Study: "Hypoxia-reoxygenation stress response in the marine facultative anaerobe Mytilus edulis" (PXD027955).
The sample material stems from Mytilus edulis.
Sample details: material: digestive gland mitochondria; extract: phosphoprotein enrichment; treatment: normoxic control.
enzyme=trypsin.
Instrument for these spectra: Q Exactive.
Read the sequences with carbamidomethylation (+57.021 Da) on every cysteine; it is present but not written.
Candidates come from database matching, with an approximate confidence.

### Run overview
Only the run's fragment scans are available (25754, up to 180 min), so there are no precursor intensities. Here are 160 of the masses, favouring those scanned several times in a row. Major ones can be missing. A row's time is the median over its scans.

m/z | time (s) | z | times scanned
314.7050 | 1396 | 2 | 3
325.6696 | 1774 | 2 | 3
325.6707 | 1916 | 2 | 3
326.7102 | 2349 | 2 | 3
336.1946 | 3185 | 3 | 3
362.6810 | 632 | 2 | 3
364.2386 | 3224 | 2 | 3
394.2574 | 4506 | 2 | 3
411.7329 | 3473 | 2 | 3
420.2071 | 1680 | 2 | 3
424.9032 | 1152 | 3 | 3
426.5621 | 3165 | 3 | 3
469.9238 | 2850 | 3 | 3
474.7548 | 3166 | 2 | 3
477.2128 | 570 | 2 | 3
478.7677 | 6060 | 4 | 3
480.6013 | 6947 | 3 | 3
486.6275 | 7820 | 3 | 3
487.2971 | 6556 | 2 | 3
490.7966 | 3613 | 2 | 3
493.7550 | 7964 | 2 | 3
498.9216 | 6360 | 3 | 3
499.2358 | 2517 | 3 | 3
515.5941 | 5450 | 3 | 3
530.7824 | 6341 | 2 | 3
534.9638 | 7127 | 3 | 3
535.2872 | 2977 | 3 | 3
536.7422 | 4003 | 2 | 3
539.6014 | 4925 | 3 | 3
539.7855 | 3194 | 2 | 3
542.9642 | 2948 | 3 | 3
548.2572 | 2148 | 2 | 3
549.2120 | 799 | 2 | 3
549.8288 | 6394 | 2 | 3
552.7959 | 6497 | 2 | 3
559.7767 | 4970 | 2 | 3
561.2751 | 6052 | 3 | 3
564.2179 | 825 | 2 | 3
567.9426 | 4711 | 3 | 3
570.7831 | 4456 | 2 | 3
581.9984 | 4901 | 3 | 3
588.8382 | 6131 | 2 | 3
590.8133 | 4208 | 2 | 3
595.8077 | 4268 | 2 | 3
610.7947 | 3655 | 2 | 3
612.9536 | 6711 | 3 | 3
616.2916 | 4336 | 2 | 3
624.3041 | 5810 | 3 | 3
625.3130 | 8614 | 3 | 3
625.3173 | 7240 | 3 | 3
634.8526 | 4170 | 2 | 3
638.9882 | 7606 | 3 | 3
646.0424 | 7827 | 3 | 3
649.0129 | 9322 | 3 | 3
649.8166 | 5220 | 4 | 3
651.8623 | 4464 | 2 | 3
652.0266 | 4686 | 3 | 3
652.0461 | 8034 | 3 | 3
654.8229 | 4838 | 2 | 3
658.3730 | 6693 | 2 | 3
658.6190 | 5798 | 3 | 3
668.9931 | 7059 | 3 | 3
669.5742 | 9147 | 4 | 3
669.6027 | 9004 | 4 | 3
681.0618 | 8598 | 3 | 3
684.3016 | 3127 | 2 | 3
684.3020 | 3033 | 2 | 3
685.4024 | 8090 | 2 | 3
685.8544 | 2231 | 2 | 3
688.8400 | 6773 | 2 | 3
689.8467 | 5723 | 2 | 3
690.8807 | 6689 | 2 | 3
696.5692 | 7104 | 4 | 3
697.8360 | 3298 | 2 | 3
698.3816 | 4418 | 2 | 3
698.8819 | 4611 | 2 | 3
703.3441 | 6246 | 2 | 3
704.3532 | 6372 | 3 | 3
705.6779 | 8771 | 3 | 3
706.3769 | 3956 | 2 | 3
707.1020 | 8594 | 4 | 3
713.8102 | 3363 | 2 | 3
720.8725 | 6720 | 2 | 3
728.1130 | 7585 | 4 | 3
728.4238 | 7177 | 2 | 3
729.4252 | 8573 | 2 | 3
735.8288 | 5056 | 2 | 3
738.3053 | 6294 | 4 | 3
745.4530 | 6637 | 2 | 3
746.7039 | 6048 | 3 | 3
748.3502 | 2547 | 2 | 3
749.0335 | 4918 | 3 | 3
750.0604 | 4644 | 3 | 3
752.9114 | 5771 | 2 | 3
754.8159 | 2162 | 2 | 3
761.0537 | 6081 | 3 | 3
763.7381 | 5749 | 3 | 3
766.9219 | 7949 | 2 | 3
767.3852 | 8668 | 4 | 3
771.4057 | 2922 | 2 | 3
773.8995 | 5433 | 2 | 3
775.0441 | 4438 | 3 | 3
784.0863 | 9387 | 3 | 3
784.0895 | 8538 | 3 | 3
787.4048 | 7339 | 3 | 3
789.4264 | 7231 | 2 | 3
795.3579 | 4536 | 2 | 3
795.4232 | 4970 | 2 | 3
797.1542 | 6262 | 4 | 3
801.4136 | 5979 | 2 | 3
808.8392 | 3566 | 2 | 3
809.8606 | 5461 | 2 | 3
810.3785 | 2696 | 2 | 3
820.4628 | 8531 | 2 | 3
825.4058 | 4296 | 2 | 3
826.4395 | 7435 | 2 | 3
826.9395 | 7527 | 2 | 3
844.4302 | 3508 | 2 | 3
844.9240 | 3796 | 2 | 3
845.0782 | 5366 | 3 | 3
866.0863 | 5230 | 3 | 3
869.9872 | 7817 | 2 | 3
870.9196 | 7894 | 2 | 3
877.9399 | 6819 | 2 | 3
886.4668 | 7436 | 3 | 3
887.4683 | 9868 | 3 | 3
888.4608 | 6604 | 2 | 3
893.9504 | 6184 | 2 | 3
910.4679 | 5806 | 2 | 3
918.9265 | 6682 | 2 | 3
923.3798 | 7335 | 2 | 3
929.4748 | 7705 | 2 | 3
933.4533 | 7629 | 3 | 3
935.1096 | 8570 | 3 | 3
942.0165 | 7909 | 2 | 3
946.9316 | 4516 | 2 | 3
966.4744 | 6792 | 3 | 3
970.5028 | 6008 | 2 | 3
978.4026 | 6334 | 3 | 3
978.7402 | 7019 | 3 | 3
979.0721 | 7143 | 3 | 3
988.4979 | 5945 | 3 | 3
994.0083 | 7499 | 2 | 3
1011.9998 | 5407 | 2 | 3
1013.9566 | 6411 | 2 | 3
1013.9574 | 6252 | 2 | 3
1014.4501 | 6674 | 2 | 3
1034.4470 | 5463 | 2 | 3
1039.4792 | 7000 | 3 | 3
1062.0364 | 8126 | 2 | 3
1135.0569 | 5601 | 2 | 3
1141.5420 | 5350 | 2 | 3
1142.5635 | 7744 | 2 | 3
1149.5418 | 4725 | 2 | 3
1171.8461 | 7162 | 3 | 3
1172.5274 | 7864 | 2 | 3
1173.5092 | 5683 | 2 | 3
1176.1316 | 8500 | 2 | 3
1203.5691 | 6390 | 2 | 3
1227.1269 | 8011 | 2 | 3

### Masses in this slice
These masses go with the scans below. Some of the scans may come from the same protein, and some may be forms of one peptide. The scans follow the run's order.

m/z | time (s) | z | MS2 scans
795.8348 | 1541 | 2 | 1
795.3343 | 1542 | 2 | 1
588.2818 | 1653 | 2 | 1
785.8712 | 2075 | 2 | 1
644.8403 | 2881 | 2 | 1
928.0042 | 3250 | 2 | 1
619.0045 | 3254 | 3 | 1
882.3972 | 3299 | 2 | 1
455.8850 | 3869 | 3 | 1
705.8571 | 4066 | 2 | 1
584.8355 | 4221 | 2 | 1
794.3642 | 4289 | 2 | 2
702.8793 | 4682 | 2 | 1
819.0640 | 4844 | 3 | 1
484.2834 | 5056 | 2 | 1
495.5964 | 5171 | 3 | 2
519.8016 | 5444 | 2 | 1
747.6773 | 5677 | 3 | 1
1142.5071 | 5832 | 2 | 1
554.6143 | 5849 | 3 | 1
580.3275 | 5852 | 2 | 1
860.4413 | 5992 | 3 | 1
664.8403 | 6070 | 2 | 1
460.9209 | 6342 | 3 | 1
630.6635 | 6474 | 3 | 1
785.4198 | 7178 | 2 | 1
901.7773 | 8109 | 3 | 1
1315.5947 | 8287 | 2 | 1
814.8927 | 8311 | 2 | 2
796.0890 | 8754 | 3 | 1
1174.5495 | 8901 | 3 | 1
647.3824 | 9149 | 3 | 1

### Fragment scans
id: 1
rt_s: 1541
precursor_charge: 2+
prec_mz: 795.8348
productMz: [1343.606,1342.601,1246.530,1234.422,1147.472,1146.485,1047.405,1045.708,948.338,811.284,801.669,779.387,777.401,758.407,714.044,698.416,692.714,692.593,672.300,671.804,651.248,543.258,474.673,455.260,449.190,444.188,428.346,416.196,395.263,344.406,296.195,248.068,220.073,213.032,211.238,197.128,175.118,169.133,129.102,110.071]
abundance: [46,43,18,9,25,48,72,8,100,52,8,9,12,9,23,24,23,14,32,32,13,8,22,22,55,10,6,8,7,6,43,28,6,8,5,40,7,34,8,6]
Matched peaks: 110.07 = Imm-H, 169.13 = int(PV-CO), 175.12 = y1, 197.13 = int(PV), 220.07 = a2, 248.07 = b2, 296.20 = int(PVV), 395.26 = int(PVVV), 416.20 = a4, 444.19 = b4, 449.19 = y4, 474.67 = y8++, 543.26 = b5, 651.25 = y6, 671.80 = y12++, 672.30 = y12++ M+1, 779.39 = b7, 811.28 = y7, 948.34 = y8, 1047.41 = y9, 1146.49 = y10, 1342.60 = y12, 1343.61 = y12 M+1
Leading candidate: SCPVVVHCSDGCGR selected as M+1 - 0.99

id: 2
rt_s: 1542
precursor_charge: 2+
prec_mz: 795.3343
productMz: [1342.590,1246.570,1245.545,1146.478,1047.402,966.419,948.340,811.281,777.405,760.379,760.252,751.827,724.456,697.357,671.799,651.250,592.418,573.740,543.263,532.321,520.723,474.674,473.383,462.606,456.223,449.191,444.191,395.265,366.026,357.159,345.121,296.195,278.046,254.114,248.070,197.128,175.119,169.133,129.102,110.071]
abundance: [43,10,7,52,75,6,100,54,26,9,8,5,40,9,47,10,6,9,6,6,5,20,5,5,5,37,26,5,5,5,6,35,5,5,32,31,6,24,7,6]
Matched peaks: 110.07 = Imm-H, 169.13 = int(PV-CO), 175.12 = y1, 197.13 = int(PV), 248.07 = b2, 296.20 = int(PVV), 345.12 = b3, 357.16 = int(CPV), 395.27 = int(PVVV), 444.19 = b4, 449.19 = y4, 474.67 = y8++, 532.32 = int(PVVVH), 543.26 = b5, 573.74 = y10++, 651.25 = y6, 671.80 = y12++, 811.28 = y7, 948.34 = y8, 1047.40 = y9, 1146.48 = y10, 1245.55 = y11, 1342.59 = y12
Leading candidate: SCPVVVHCSDGCGR - 0.99

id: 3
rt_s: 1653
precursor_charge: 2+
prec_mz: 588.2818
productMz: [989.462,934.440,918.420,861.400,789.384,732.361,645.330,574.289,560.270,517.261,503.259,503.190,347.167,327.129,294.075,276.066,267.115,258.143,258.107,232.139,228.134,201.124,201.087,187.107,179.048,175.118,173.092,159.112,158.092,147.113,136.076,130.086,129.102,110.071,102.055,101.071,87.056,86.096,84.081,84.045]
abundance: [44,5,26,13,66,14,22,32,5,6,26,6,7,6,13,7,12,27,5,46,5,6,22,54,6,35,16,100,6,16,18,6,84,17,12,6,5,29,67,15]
Matched peaks: 84.05 = Imm-E-H2O, 102.06 = Imm-E, 158.09 = y1-NH3, 159.11 = a2, 173.09 = int(AE-CO), 175.12 = y1, 187.11 = b2, 201.09 = int(AE), 228.13 = int(AGV), 232.14 = y2, 258.11 = int(AEG), 258.14 = b3, 347.17 = y3, 503.26 = y5, 574.29 = y6, 645.33 = y7, 732.36 = y8, 789.38 = y9, 918.42 = y10, 989.46 = y11
Leading candidate: SVAEGSAAGVDGR - 0.90

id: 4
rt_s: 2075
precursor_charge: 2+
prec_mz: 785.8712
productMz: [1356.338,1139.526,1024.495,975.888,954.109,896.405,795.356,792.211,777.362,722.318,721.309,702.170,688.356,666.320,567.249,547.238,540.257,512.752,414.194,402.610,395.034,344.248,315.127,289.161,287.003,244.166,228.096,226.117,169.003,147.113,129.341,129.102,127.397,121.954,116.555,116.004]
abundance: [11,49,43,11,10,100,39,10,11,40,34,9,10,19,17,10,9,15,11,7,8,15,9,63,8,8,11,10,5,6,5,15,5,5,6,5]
Matched peaks: 228.10 = b3-H2O, 289.16 = y3, 315.13 = b4-H2O, 414.19 = b5-H2O, 512.75 = y9++, 547.24 = b6, 567.25 = y5, 666.32 = y6, 777.36 = precursor-NH3++, 795.36 = y7, 896.41 = y8, 1024.50 = y9, 1139.53 = y10
Leading candidate: STGSVDKTEVYDGGR - 0.99

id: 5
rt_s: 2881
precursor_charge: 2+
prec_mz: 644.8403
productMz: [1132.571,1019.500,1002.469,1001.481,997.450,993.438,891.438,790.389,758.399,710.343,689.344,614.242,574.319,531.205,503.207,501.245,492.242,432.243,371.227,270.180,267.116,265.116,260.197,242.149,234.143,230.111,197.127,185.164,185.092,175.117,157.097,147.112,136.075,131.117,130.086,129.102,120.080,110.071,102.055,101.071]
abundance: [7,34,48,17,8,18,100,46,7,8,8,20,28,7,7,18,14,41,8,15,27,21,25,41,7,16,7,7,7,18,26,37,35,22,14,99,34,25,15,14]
Matched peaks: 101.07 = Imm-Q, 102.06 = Imm-E, 129.10 = a2, 130.09 = y1-NH3, 147.11 = y1, 157.10 = b2, 230.11 = int(QT), 242.15 = int(IQ), 260.20 = y2, 270.18 = b3, 371.23 = y3-H2O, 501.25 = y9-H2O++, 574.32 = y5, 689.34 = y6, 790.39 = y7, 891.44 = y8, 1001.48 = y9-H2O, 1002.47 = y9-NH3, 1019.50 = y9, 1132.57 = y10
Leading candidate: GVIQTTDNAEIK - 0.99

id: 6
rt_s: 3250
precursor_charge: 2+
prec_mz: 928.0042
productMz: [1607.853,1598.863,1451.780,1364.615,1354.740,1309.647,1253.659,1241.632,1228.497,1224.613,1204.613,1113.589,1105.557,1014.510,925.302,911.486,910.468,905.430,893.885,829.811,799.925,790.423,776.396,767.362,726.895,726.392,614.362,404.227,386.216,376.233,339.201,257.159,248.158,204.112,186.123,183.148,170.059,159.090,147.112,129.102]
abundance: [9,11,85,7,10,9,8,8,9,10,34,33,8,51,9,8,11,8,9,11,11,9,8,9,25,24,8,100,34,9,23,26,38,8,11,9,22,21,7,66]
Matched peaks: 129.10 = y1-H2O, 147.11 = y1, 186.12 = int(GK), 248.16 = y2, 257.16 = b3, 339.20 = int(PIQ), 376.23 = a4, 386.22 = b4-H2O, 404.23 = b4, 614.36 = b6, 726.39 = y13++, 726.90 = y13++ M+1, 790.42 = y7, 799.93 = y14++, 910.47 = y8-NH3, 911.49 = b9-NH3, 1014.51 = y9, 1113.59 = y10, 1224.61 = y11-NH3, 1241.63 = y11, 1354.74 = y12, 1451.78 = y13, 1598.86 = y14, 1607.85 = b15
Leading candidate: AGKFPIQVSHNESLVTK - 0.99

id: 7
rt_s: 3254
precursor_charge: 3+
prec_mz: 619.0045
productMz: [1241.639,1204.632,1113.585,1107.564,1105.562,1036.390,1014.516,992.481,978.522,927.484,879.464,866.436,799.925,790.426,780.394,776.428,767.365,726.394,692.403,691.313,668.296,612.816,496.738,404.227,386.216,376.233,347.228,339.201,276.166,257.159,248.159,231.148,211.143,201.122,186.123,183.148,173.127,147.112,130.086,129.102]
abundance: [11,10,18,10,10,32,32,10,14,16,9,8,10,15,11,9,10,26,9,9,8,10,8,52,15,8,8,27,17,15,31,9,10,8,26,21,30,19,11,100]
The same neutral mass as scan 6, at another charge and at about the same time. The peaks in common include scan 6's y1, y2, y7, y9, y10, y11, y13++ and y14++.
Matched peaks: 129.10 = y1-H2O, 130.09 = y1-NH3, 147.11 = y1, 173.13 = int(SL-CO), 183.15 = int(PI-CO), 186.12 = int(GK), 201.12 = int(SL), 211.14 = int(PI), 248.16 = y2, 257.16 = b3, 339.20 = int(PIQ), 347.23 = y3, 376.23 = a4, 386.22 = b4-H2O, 404.23 = b4, 612.82 = y11-NH3++, 726.39 = y13++, 790.43 = y7, 799.93 = y14++, 927.48 = y8, 1014.52 = y9, 1113.59 = y10, 1241.64 = y11
Leading candidate: AGKFPIQVSHNESLVTK - 0.99

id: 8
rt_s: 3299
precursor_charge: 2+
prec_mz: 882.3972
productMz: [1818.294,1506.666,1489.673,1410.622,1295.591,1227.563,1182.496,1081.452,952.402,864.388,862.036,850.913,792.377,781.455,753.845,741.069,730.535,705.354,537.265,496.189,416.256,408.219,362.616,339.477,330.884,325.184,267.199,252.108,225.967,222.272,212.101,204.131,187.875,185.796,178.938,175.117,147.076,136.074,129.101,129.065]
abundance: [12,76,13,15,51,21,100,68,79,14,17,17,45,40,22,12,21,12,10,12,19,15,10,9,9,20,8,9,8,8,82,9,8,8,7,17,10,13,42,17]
Matched peaks: 175.12 = y1, 212.10 = int(PN), 325.18 = int(PNL), 416.26 = y3, 705.35 = y6, 753.85 = y13++, 792.38 = y7, 952.40 = y8, 1081.45 = y9, 1182.50 = y10, 1295.59 = y11, 1489.67 = y13-NH3, 1506.67 = y13
Leading candidate: EQPNLTECSSSDIQR - 0.99

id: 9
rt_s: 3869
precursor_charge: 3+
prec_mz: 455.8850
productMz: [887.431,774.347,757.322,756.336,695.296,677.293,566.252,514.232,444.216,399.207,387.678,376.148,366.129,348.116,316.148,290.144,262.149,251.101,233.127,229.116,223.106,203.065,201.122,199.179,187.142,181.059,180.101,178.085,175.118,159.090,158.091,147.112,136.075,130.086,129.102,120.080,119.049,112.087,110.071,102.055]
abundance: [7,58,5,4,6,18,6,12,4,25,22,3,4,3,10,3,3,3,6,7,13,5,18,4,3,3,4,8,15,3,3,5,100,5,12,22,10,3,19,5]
Matched peaks: 110.07 = Imm-H, 112.09 = Imm-R-NH3, 136.08 = Imm-Y, 158.09 = y1-NH3, 175.12 = y1, 201.12 = int(DI-CO), 203.07 = int(SD), 223.11 = a2, 229.12 = int(DI), 251.10 = b2, 262.15 = y2, 316.15 = int(SDI), 348.12 = b3-H2O, 366.13 = b3, 376.15 = int(PYD), 387.68 = y6++, 399.21 = y3, 444.22 = y7++, 514.23 = y4, 677.29 = y5, 756.34 = y6-H2O, 757.32 = y6-NH3, 774.35 = y6, 887.43 = y7
Leading candidate: YSDILPYDHSR - 0.99

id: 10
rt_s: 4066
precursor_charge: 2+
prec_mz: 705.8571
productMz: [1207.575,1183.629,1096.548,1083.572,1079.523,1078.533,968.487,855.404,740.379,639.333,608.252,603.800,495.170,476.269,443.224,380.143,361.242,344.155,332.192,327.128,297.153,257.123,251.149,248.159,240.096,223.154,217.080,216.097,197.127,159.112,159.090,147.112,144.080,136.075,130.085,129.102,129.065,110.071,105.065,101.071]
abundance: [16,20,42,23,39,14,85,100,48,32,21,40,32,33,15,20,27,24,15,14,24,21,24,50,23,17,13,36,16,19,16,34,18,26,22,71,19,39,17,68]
Matched peaks: 101.07 = Imm-Q, 129.10 = y1-H2O, 130.09 = y1-NH3, 136.08 = Imm-Y, 147.11 = y1, 159.11 = a2, 216.10 = int(SQ), 217.08 = int(DT), 248.16 = y2, 257.12 = int(QQ), 297.15 = b3-H2O, 344.16 = int(SQQ), 361.24 = y3, 380.14 = int(DTY), 443.22 = b4, 476.27 = y4, 495.17 = int(DTYD), 603.80 = y10-H2O++, 639.33 = y5, 740.38 = y6, 855.40 = y7, 968.49 = y8, 1078.53 = y9-H2O, 1079.52 = y9-NH3, 1096.55 = y9, 1207.58 = y10-NH3
Leading candidate: VSQQLDTYDITK - 0.99

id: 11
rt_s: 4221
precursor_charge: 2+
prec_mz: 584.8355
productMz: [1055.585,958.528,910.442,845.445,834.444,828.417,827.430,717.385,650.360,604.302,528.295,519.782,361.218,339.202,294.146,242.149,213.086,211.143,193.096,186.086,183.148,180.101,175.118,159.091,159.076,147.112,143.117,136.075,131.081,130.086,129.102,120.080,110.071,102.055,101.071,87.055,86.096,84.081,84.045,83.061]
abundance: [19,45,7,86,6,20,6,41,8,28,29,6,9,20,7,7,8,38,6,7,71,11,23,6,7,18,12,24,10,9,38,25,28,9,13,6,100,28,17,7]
Matched peaks: 84.05 = Imm-E-H2O, 86.10 = Imm-L/I, 87.06 = Imm-N, 101.07 = Imm-Q, 102.06 = Imm-E, 175.12 = y1, 183.15 = a2, 211.14 = b2, 242.15 = int(IQ), 339.20 = int(PIQ), 361.22 = y3, 519.78 = y9-NH3++, 528.30 = y9++, 604.30 = y5, 717.39 = y6, 827.43 = y7-H2O, 828.42 = y7-NH3, 845.45 = y7, 958.53 = y8, 1055.59 = y9
Leading candidate: IPIQLNEVSR - 0.99

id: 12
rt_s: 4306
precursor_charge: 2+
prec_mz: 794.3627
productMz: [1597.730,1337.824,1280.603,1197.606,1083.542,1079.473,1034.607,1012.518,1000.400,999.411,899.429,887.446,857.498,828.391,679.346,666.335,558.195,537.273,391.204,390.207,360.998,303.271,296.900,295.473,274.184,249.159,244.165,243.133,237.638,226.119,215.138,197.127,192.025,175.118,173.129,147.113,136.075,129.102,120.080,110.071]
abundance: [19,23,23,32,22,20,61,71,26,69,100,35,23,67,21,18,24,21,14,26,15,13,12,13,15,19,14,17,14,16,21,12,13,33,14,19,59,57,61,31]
Matched peaks: 120.08 = Imm-F, 136.08 = Imm-Y, 175.12 = y1, 390.21 = y3, 537.27 = y4, 558.20 = b5-H2O, 828.39 = y6, 899.43 = y7, 1012.52 = y8, 1083.54 = y9, 1197.61 = y10
Leading candidate: ENM(ox)NALAYQFQSR - 0.99

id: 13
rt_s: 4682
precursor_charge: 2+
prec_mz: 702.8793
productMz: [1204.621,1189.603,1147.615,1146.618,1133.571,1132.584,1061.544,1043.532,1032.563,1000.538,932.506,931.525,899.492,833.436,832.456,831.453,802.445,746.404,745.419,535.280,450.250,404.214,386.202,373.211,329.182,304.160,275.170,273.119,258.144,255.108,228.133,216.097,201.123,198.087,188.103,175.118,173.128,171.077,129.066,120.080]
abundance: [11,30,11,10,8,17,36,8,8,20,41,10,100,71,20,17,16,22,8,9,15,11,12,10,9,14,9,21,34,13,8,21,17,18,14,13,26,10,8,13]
Matched peaks: 120.08 = Imm-F, 173.13 = a2, 175.12 = y1, 201.12 = b2, 258.14 = b3, 373.21 = y7++, 450.25 = y9++, 535.28 = y5, 745.42 = y7, 802.45 = y8, 899.49 = y9, 1000.54 = y10, 1147.62 = y11, 1204.62 = y12
Leading candidate: SLGFTPGPIGTTTR - 0.99

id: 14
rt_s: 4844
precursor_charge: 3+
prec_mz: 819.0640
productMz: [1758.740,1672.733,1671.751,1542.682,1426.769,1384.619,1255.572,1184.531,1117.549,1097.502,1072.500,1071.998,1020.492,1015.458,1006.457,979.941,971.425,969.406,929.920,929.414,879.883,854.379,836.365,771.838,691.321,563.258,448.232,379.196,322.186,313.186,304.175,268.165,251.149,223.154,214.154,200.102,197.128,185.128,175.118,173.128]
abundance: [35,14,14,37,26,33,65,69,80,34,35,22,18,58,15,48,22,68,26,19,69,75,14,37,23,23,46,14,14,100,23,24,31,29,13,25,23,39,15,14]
Matched peaks: 175.12 = y1, 185.13 = b2, 200.10 = int(AQ), 313.19 = b3, 448.23 = y3, 563.26 = y4, 691.32 = y5, 771.84 = y13++, 836.37 = y14++, 854.38 = y6, 879.88 = y15++, 929.41 = y16++, 929.92 = y16++ M+1, 969.41 = y7, 971.43 = y17-NH3++, 979.94 = y17++, 1006.46 = y18-H2O++, 1015.46 = y18++, 1072.00 = y19++, 1072.50 = y19++ M+1, 1097.50 = y8, 1184.53 = y9, 1255.57 = y10, 1384.62 = y11, 1542.68 = y13, 1758.74 = y15
Leading candidate: LAQLATVSEGTEASKDYQDLCR - 0.99

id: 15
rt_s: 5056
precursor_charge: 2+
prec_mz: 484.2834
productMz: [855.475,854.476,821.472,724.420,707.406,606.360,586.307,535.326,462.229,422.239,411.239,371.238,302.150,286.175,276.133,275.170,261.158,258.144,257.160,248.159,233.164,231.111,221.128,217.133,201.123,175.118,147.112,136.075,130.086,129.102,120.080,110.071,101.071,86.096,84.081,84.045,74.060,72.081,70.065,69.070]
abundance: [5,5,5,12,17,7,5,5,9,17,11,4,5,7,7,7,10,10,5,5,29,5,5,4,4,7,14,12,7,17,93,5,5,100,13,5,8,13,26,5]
Matched peaks: 74.06 = Imm-T, 84.05 = Imm-Q-NH3, 84.08 = Imm-K-NH3, 86.10 = Imm-L/I, 101.07 = Imm-Q, 120.08 = Imm-F, 129.10 = y1-H2O, 130.09 = y1-NH3, 147.11 = y1, 233.16 = a2, 257.16 = y2-H2O, 258.14 = y2-NH3, 261.16 = b2, 275.17 = y2, 276.13 = int(FQ), 286.18 = int(TAI), 422.24 = y3, 535.33 = y4, 606.36 = y5, 707.41 = y6, 854.48 = y7, 855.48 = y7 M+1
Leading candidate: IFTAIFQK - 0.99

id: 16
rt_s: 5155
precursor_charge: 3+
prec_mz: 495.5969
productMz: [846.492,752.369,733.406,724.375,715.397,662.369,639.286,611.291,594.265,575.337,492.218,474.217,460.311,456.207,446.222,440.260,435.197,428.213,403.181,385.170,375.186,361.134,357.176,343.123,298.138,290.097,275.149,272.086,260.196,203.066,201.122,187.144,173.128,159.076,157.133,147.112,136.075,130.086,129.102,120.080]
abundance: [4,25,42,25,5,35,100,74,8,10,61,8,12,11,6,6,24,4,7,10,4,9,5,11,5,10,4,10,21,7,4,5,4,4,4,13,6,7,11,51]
Matched peaks: 120.08 = Imm-F, 129.10 = y1-H2O, 130.09 = y1-NH3, 136.08 = Imm-Y, 147.11 = y1, 159.08 = int(AS), 173.13 = int(SI-CO), 187.14 = y3++, 201.12 = int(SI), 203.07 = int(SD), 260.20 = y2, 272.09 = int(SDS-H2O), 290.10 = int(SDS), 361.13 = int(ASDS), 403.18 = int(SDSI), 435.20 = b3, 460.31 = y4, 492.22 = b4, 575.34 = y5, 611.29 = a5, 639.29 = b5, 662.37 = y6, 715.40 = y7-H2O, 724.38 = a6, 733.41 = y7, 752.37 = b6, 846.49 = y8
Leading candidate: RYDGFLASDSIIK - 0.99

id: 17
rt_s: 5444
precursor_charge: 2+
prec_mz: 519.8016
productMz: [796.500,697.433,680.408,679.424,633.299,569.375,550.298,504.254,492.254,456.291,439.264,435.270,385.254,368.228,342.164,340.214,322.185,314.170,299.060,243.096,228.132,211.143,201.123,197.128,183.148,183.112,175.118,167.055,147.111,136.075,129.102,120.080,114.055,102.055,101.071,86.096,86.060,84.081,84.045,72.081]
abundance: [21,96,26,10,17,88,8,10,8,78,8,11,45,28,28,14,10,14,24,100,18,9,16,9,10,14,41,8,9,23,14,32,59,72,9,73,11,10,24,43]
Matched peaks: 72.08 = Imm-V, 84.05 = Imm-E-H2O, 86.06 = a1, 86.10 = Imm-L/I, 101.07 = Imm-Q, 102.06 = Imm-E, 114.06 = b1, 175.12 = y1, 183.15 = int(PL-CO), 211.14 = int(PL), 228.13 = int(VQ), 243.10 = b2, 314.17 = a3, 342.16 = b3, 368.23 = y3-NH3, 385.25 = y3, 439.26 = y4-NH3, 456.29 = y4, 569.38 = y5, 680.41 = y6-NH3, 697.43 = y6, 796.50 = y7
Leading candidate: (ac)-AEVQIAPLR - 0.99
Apparently also in the isolation window: ARFEELNM(ox)DLFR (3+, m/z 519.59): 322.19 = y2, 435.27 = y3, 504.25 = b4, 550.30 = y4, 633.30 = b5

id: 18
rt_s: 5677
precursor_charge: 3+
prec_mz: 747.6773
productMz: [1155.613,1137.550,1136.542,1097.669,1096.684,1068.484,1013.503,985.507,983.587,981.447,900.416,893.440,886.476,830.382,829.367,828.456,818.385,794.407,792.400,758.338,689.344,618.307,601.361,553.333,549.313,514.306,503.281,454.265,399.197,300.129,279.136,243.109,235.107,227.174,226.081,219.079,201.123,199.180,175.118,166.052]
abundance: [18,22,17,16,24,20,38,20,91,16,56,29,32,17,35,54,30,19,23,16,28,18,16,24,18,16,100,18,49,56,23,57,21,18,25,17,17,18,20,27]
Matched peaks: 201.12 = a2, 503.28 = y5, 618.31 = y6, 689.34 = y7, 818.39 = y8, 900.42 = b7, 981.45 = y9, 985.51 = a8, 1013.50 = b8, 1068.48 = y10
Leading candidate: LDREWEALCSYEADPASTK - 0.90

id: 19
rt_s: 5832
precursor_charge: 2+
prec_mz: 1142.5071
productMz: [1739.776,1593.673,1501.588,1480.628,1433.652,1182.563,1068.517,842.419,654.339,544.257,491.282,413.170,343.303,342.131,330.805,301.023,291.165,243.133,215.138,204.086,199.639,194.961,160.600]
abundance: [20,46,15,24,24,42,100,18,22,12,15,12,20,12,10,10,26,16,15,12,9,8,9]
Matched peaks: 215.14 = a2, 243.13 = b2, 291.17 = y3, 491.28 = y5, 544.26 = b5, 654.34 = y6, 842.42 = y8, 1068.52 = y10, 1182.56 = y11, 1739.78 = y15
Leading candidate: LEETAFCSYNPESTYSLSGK selected as M+1 - 0.60; alternatively LEETAFCSYN(deam)PESTYSLSGK - 0.30
Deamidation and a 13C precursor both add about 1 Da.

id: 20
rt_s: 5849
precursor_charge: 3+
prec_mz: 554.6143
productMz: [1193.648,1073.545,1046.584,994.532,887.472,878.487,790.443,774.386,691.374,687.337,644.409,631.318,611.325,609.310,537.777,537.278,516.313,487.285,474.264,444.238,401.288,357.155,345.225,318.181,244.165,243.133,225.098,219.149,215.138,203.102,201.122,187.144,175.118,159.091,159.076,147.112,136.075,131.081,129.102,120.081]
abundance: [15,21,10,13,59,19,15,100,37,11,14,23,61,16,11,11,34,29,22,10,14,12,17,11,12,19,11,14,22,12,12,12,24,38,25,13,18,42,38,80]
Matched peaks: 131.08 = a2, 136.08 = Imm-Y, 159.08 = b2, 159.09 = Imm-W, 175.12 = y1, 215.14 = int(LE-CO), 243.13 = int(LE), 244.17 = a3, 345.23 = y3, 444.24 = y7++, 474.26 = y4, 537.28 = y8++, 537.78 = y8++ M+1, 611.33 = y5, 631.32 = y10++, 774.39 = y6, 887.47 = y7, 1073.55 = y8
Leading candidate: SALESTWLYHEIGR - 0.99
Apparently also in the isolation window: FPSHFSSDLKDLLR (3+, m/z 554.63): 401.29 = y3, 516.31 = y4, 644.41 = y5, 1046.58 = y9, 1193.65 = y10

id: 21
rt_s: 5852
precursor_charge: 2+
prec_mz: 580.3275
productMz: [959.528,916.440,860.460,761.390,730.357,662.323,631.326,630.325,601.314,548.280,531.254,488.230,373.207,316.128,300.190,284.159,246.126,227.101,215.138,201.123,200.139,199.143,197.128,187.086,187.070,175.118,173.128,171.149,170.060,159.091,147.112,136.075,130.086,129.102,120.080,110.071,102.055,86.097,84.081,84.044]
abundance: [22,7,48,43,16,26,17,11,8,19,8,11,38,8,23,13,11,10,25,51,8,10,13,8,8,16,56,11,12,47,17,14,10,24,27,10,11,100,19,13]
Matched peaks: 84.04 = Imm-E-H2O, 86.10 = Imm-L/I, 102.06 = Imm-E, 120.08 = Imm-F, 171.15 = int(VV-CO), 173.13 = a2, 175.12 = y1, 199.14 = int(VV), 201.12 = b2, 300.19 = b3, 531.25 = y4-NH3, 548.28 = y4, 662.32 = y5, 761.39 = y6, 860.46 = y7, 959.53 = y8
Leading candidate: SLVVVNPFER - 0.99

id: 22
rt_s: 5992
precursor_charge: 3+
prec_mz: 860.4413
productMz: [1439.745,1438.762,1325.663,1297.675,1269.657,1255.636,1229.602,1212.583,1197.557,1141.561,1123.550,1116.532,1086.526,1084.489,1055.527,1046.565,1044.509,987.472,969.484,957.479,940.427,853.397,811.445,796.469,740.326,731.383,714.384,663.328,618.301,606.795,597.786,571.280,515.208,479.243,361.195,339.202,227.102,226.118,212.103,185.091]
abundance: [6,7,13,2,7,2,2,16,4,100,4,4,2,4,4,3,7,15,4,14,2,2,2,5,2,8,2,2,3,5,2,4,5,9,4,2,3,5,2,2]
Matched peaks: 185.09 = int(SP), 212.10 = int(PN), 226.12 = int(PAG), 227.10 = int(PE), 339.20 = int(PAGL), 361.20 = y2, 479.24 = y7++, 515.21 = int(PNSTD), 571.28 = y9++, 597.79 = b13-H2O++, 606.80 = b13++, 618.30 = y4, 663.33 = b14++, 731.38 = y5, 957.48 = y7, 987.47 = b10, 1044.51 = y8, 1123.55 = y9-H2O, 1141.56 = y9, 1212.58 = b13, 1297.68 = a14, 1325.66 = b14, 1438.76 = b15
Leading candidate: KVGTSPNSTDPAGLIPSPELQEWR - 0.90

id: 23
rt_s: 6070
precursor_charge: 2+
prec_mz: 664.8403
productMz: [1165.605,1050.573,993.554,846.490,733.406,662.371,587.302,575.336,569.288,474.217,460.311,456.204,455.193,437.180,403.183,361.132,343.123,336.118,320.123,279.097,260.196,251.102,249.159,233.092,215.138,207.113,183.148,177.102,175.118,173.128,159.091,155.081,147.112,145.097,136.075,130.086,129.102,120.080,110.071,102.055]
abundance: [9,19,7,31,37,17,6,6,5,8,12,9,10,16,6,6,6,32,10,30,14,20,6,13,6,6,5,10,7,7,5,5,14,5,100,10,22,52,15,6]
Against scan 16, the neutral mass is about 156.10 Da lighter. The peaks in common include that scan's y1, y2, y4, y5, y6, y7 and y8. Shifted by that mass: scan 16's b3 to 279.10 (b2 here), b4 to 336.12 (b3 here).
Matched peaks: 120.08 = Imm-F, 129.10 = y1-H2O, 130.09 = y1-NH3, 136.08 = Imm-Y, 147.11 = y1, 251.10 = a2, 260.20 = y2, 279.10 = b2, 320.12 = int(DGF), 336.12 = b3, 361.13 = int(ASDS), 403.18 = int(SDSI), 460.31 = y4, 575.34 = y5, 662.37 = y6, 733.41 = y7, 846.49 = y8, 993.55 = y9, 1050.57 = y10, 1165.61 = y11
Leading candidate: YDGFLASDSIIK - 0.99

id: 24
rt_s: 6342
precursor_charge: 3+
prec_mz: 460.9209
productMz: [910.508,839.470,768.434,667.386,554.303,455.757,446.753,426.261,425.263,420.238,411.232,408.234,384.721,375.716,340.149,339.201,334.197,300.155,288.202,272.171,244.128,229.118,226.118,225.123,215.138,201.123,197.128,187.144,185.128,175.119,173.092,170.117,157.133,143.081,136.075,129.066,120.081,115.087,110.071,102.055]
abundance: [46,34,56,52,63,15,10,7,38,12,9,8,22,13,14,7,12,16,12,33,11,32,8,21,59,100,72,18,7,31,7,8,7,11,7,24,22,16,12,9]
Matched peaks: 102.06 = a1, 110.07 = Imm-H, 115.09 = int(AA-CO), 143.08 = int(AA), 157.13 = int(IA-CO), 173.09 = int(AT), 175.12 = y1, 185.13 = int(IA), 201.12 = int(ID-CO), 215.14 = a2, 225.12 = b2-H2O, 226.12 = int(AAT-H2O), 229.12 = int(ID), 244.13 = int(AAT), 288.20 = y2, 300.16 = int(DIA), 334.20 = y5++, 340.15 = b3-H2O, 375.72 = y6-H2O++, 384.72 = y6++, 408.23 = y3-NH3, 411.23 = y7-H2O++, 420.24 = y7++, 425.26 = y3, 446.75 = y8-H2O++, 455.76 = y8++, 554.30 = y4, 667.39 = y5, 768.43 = y6, 839.47 = y7, 910.51 = y8
Leading candidate: EIDIAATLEHIR - 0.99

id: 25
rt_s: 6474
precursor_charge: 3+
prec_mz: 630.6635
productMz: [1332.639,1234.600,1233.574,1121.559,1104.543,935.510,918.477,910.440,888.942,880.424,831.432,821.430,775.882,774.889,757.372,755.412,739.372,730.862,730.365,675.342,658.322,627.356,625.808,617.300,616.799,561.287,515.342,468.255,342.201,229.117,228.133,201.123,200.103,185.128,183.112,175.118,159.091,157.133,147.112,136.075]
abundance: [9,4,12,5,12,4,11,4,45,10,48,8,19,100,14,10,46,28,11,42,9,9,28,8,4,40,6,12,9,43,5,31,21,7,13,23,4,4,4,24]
Matched peaks: 136.08 = Imm-Y, 157.13 = int(IA-CO), 175.12 = y1, 185.13 = int(IA), 200.10 = int(AQ), 201.12 = a2, 228.13 = int(QV), 229.12 = b2, 342.20 = b3, 468.26 = y7++, 515.34 = y4, 561.29 = y9++, 616.80 = y10-H2O++, 617.30 = y10-NH3++, 625.81 = y10++, 627.36 = y5-NH3, 675.34 = y11++, 730.37 = y12-H2O++, 730.86 = y12-NH3++, 739.37 = y12++, 755.41 = y6-NH3, 774.89 = y13++, 831.43 = y14++, 880.42 = y15-NH3++, 888.94 = y15++, 918.48 = y7-NH3, 935.51 = y7, 1104.54 = y9-NH3, 1121.56 = y9, 1233.57 = y10-NH3, 1332.64 = y11-NH3
Leading candidate: IDIAQVEGEYQEALRR - 0.99

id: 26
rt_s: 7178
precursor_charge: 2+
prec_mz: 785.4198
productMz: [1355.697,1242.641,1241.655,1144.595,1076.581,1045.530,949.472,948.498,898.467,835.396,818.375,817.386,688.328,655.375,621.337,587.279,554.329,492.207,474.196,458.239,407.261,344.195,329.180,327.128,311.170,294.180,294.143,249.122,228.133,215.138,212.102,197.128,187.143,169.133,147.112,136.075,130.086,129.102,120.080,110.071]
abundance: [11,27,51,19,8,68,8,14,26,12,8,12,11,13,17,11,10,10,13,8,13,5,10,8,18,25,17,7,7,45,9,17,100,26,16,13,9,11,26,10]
Matched peaks: 120.08 = Imm-F, 129.10 = y1-H2O, 130.09 = y1-NH3, 147.11 = y1, 187.14 = a2, 197.13 = b2-H2O, 212.10 = int(NP), 215.14 = b2, 228.13 = int(LN), 249.12 = int(TF), 294.18 = y2, 311.17 = b3-H2O, 329.18 = b3, 344.20 = int(PVF), 407.26 = y3, 458.24 = int(NPVF), 492.21 = int(FNET), 554.33 = y4, 587.28 = int(PVFNE), 621.34 = y10++, 655.38 = y5, 688.33 = int(PVFNET), 898.47 = y7, 1045.53 = y8, 1144.60 = y9, 1241.66 = y10, 1355.70 = y11
Leading candidate: TLNPVFNETFIFK - 0.99

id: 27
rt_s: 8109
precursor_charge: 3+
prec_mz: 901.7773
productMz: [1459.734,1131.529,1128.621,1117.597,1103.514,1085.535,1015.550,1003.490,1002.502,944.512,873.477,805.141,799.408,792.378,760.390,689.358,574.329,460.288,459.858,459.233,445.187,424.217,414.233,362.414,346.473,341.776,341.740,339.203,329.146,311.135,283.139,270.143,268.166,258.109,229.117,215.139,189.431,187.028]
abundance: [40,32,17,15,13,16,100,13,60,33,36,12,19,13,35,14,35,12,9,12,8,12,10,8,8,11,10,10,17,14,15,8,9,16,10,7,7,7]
Matched peaks: 258.11 = b3, 311.14 = b4-H2O, 329.15 = b4, 424.22 = b5-H2O, 445.19 = int(CLGN), 460.29 = y5, 574.33 = y6, 689.36 = y7, 760.39 = y8, 873.48 = y9, 944.51 = y10, 1015.55 = y11, 1128.62 = y12, 1459.73 = y15
Leading candidate: EGAAINQSLSCLGNCIAALADNAGGKK - 0.90

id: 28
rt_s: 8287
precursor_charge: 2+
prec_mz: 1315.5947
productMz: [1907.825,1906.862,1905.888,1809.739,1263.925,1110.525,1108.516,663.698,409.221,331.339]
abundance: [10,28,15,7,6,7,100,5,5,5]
Matched peaks: 409.22 = y3, 1108.52 = y10, 1905.89 = y17
Leading candidate: ALFDYNPEDDDLIPCSQAGVSFR selected as M+1 - 0.50; alternatively ALFDYN(deam)PEDDDLIPCSQAGVSFR - 0.10
Deamidation and a 13C precursor both add about 1 Da.

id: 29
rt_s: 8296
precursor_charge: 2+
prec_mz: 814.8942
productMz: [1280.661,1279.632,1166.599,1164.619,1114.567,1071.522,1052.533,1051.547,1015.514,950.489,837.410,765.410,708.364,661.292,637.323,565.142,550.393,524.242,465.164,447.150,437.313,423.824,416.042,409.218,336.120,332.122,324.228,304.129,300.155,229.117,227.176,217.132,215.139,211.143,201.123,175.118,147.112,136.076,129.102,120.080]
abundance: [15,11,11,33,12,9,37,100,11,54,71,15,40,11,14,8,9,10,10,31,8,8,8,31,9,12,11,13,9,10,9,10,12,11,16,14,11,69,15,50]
Matched peaks: 120.08 = Imm-F, 136.08 = Imm-Y, 175.12 = y1, 201.12 = int(DL-CO), 215.14 = int(LT), 229.12 = int(DL), 300.16 = int(ALD), 332.12 = b3-H2O, 336.12 = int(GYD), 409.22 = y3, 447.15 = b4-H2O, 465.16 = b4, 524.24 = y4, 637.32 = y5, 661.29 = b6-H2O, 708.36 = y6, 837.41 = y7, 950.49 = y8, 1051.55 = y9, 1164.62 = y10, 1279.63 = y11
Leading candidate: EGYDLTIEALDSFR - 0.99

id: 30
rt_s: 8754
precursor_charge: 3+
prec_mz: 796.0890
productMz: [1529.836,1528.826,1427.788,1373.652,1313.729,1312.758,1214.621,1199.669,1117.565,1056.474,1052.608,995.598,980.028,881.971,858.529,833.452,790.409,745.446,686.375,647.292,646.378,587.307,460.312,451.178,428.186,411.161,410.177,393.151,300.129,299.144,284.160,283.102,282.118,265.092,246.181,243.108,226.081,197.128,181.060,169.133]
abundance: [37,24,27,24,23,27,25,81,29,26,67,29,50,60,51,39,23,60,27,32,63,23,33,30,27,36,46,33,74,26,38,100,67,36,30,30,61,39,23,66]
Matched peaks: 169.13 = int(PV-CO), 197.13 = int(PV), 226.08 = b2-NH3, 243.11 = b2, 246.18 = y2, 282.12 = b3-H2O, 283.10 = b3-NH3, 284.16 = int(PVS), 300.13 = b3, 410.18 = b4-H2O, 411.16 = b4-NH3, 428.19 = b4, 451.18 = int(SFTD), 460.31 = y4, 646.38 = y6, 745.45 = y7, 790.41 = precursor-NH3+++, 858.53 = y8, 881.97 = y16++, 980.03 = y18++, 995.60 = y9, 1052.61 = y10, 1056.47 = b10-H2O, 1199.67 = y11, 1312.76 = y12, 1373.65 = b13-H2O, 1427.79 = y13, 1528.83 = y14, 1529.84 = y14 M+1
Leading candidate: QNGQPVSFTDIFGHLVGETLVK - 0.99

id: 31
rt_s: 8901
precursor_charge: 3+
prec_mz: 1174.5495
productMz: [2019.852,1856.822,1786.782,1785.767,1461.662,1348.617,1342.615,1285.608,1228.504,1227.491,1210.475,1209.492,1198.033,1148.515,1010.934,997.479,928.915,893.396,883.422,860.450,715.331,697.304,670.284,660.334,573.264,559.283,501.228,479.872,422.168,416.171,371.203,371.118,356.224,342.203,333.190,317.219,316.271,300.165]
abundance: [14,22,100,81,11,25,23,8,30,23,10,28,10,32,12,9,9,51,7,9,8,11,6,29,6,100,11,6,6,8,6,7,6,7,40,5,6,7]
Matched peaks: 333.19 = y2, 342.20 = int(IVE), 559.28 = y4, 660.33 = y5, 697.30 = b7-H2O, 715.33 = b7, 860.45 = y7, 893.40 = y14++, 928.92 = y15++, 997.48 = b9-NH3, 1148.52 = y18++, 1198.03 = y19++, 1285.61 = y10, 1342.62 = y11, 1785.77 = y14, 1786.78 = y14 M+1, 1856.82 = y15, 2019.85 = y16
Leading candidate: EVVNSDALWIVEFYAPWCGHCQSLTPEWK - 0.90

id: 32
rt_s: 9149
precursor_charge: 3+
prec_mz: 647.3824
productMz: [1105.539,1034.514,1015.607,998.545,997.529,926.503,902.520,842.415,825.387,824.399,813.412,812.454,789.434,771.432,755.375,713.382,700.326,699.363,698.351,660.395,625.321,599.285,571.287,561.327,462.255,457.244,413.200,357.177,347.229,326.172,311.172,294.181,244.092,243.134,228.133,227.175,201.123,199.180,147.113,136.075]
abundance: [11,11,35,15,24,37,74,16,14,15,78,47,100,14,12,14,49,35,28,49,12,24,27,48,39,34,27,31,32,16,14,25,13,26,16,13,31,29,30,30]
Matched peaks: 147.11 = y1, 199.18 = int(LL-CO), 201.12 = b2, 227.18 = int(LL), 243.13 = int(LE), 311.17 = b3-H2O, 347.23 = y3, 462.26 = y4, 561.33 = y5, 660.40 = y6, 699.36 = b7, 771.43 = y7-H2O, 789.43 = y7, 812.45 = b8, 902.52 = y8, 1015.61 = y9
Leading candidate: VTQLADALLLLEVVDSIK - 0.99

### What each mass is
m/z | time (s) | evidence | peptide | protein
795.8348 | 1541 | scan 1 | SCPVVVHCSDGCGR selected as M+1 | PTPRN (A0A8S3TLW6)
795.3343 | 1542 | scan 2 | SCPVVVHCSDGCGR | PTPRN (A0A8S3TLW6)
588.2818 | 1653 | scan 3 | SVAEGSAAGVDGR | MPDZ (A0A8S3QUQ3)
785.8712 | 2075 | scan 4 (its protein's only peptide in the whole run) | STGSVDKTEVYDGGR | Band 7 domain-containing protein (A0A8S3VLI8) (rests on one peptide)
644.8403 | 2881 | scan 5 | GVIQTTDNAEIK | Gasdermin pore forming domain-containing protein (A0A8S3PQT0)
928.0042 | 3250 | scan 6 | AGKFPIQVSHNESLVTK | RP-L10Ae (A0A8S3R1D1)
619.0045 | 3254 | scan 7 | AGKFPIQVSHNESLVTK | RP-L10Ae (A0A8S3R1D1)
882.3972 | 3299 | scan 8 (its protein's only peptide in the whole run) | EQPNLTECSSSDIQR | Latrophilin-like protein LAT-2 (A0A8S3R4M2) (rests on one peptide)
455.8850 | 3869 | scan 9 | YSDILPYDHSR | PTPRN (A0A8S3TLW6)
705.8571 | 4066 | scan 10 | VSQQLDTYDITK | PTPRN (A0A8S3TLW6)
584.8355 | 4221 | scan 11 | IPIQLNEVSR | Phospholipase A2 (A0A8S3R3C6)
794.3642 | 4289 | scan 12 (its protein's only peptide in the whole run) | ENM(ox)NALAYQFQSR | Uncharacterized protein (A0A8S3VQ87) (rests on one peptide)
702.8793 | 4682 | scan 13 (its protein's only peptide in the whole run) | SLGFTPGPIGTTTR | LEM domain-containing protein (A0A8S3S4I4) (rests on one peptide)
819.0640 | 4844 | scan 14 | LAQLATVSEGTEASKDYQDLCR | PTPRN (A0A8S3TLW6)
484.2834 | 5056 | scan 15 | IFTAIFQK | Inverted formin-2 (A0A8S3QS70)
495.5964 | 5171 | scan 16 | RYDGFLASDSIIK | RP-L10Ae (A0A8S3R1D1)
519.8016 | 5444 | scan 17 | (ac)-AEVQIAPLR | PRA1 family protein (A0A8S3S7D5)
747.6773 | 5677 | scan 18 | LDREWEALCSYEADPASTK | PTPRN (A0A8S3TLW6)
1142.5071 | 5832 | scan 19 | LEETAFCSYNPESTYSLSGK selected as M+1 (uncertain) | Gasdermin pore forming domain-containing protein (A0A8S3PQT0)
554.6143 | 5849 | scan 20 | SALESTWLYHEIGR | Outer dynein arm-docking complex subunit 4 (A0A8S3RRN9)
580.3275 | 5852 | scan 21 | SLVVVNPFER | Inverted formin-2 (A0A8S3QS70)
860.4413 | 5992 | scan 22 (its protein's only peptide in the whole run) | KVGTSPNSTDPAGLIPSPELQEWR | Glutathione synthetase (A0A8S3QSP1) (rests on one peptide)
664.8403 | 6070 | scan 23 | YDGFLASDSIIK | RP-L10Ae (A0A8S3R1D1)
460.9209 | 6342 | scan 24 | EIDIAATLEHIR | PTPRN (A0A8S3TLW6)
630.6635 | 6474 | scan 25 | IDIAQVEGEYQEALRR | Outer dynein arm-docking complex subunit 4 (A0A8S3RRN9)
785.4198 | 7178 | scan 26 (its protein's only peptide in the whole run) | TLNPVFNETFIFK | SYT1 (A0A8S3UUU2) (rests on one peptide)
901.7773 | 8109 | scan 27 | EGAAINQSLSCLGNCIAALADNAGGKK | Kinesin motor domain-containing protein (A0A8S3R416)
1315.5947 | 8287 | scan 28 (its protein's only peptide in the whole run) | ALFDYNPEDDDLIPCSQAGVSFR selected as M+1 (uncertain) | Glutathione synthetase (A0A8S3QSP1), if the peptide is right (rests on one peptide)
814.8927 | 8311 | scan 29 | EGYDLTIEALDSFR | Inverted formin-2 (A0A8S3QS70)
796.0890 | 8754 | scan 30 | QNGQPVSFTDIFGHLVGETLVK | Phospholipase A2 (A0A8S3R3C6)
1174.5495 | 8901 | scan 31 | EVVNSDALWIVEFYAPWCGHCQSLTPEWK | PDIA6 (A0A8S3Q0E7)
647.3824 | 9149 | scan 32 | VTQLADALLLLEVVDSIK | Inverted formin-2 (A0A8S3QS70)

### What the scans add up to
- Scans 1, 2, 9, 10, 14, 18 and 24: 6 peptides of PTPRN (MEDL_47293, A0A8S3TLW6). These scans cover residues 438-449, 571-592, 663-681, 694-704, 856-869 and 889-900 of its 933 residues.
- Scans 5 and 19: 2 peptides of Gasdermin pore forming domain-containing protein (MEDL_1175, A0A8S3PQT0). These scans cover residues 97-116 and 188-199 of its 489 residues.
- Scans 6, 7, 16 and 23: 3 peptides of RP-L10Ae (MEDL_15486, A0A8S3R1D1). These scans cover residues 50-62 and 75-91 of its 161 residues.
- Scans 11 and 30: 2 peptides of Phospholipase A2 (MEDL_16786, A0A8S3R3C6). These scans cover residues 339-360 and 788-797 of its 945 residues.
- Scans 15, 21, 29 and 32: 4 peptides of Inverted formin-2 (MEDL_12791, A0A8S3QS70). These scans cover residues 102-119, 169-182, 288-295 and 350-359 of its 974 residues.
- Scans 20 and 25: 2 peptides of Outer dynein arm-docking complex subunit 4 (MEDL_23342, A0A8S3RRN9). These scans cover residues 279-294 and 390-403 of its 653 residues.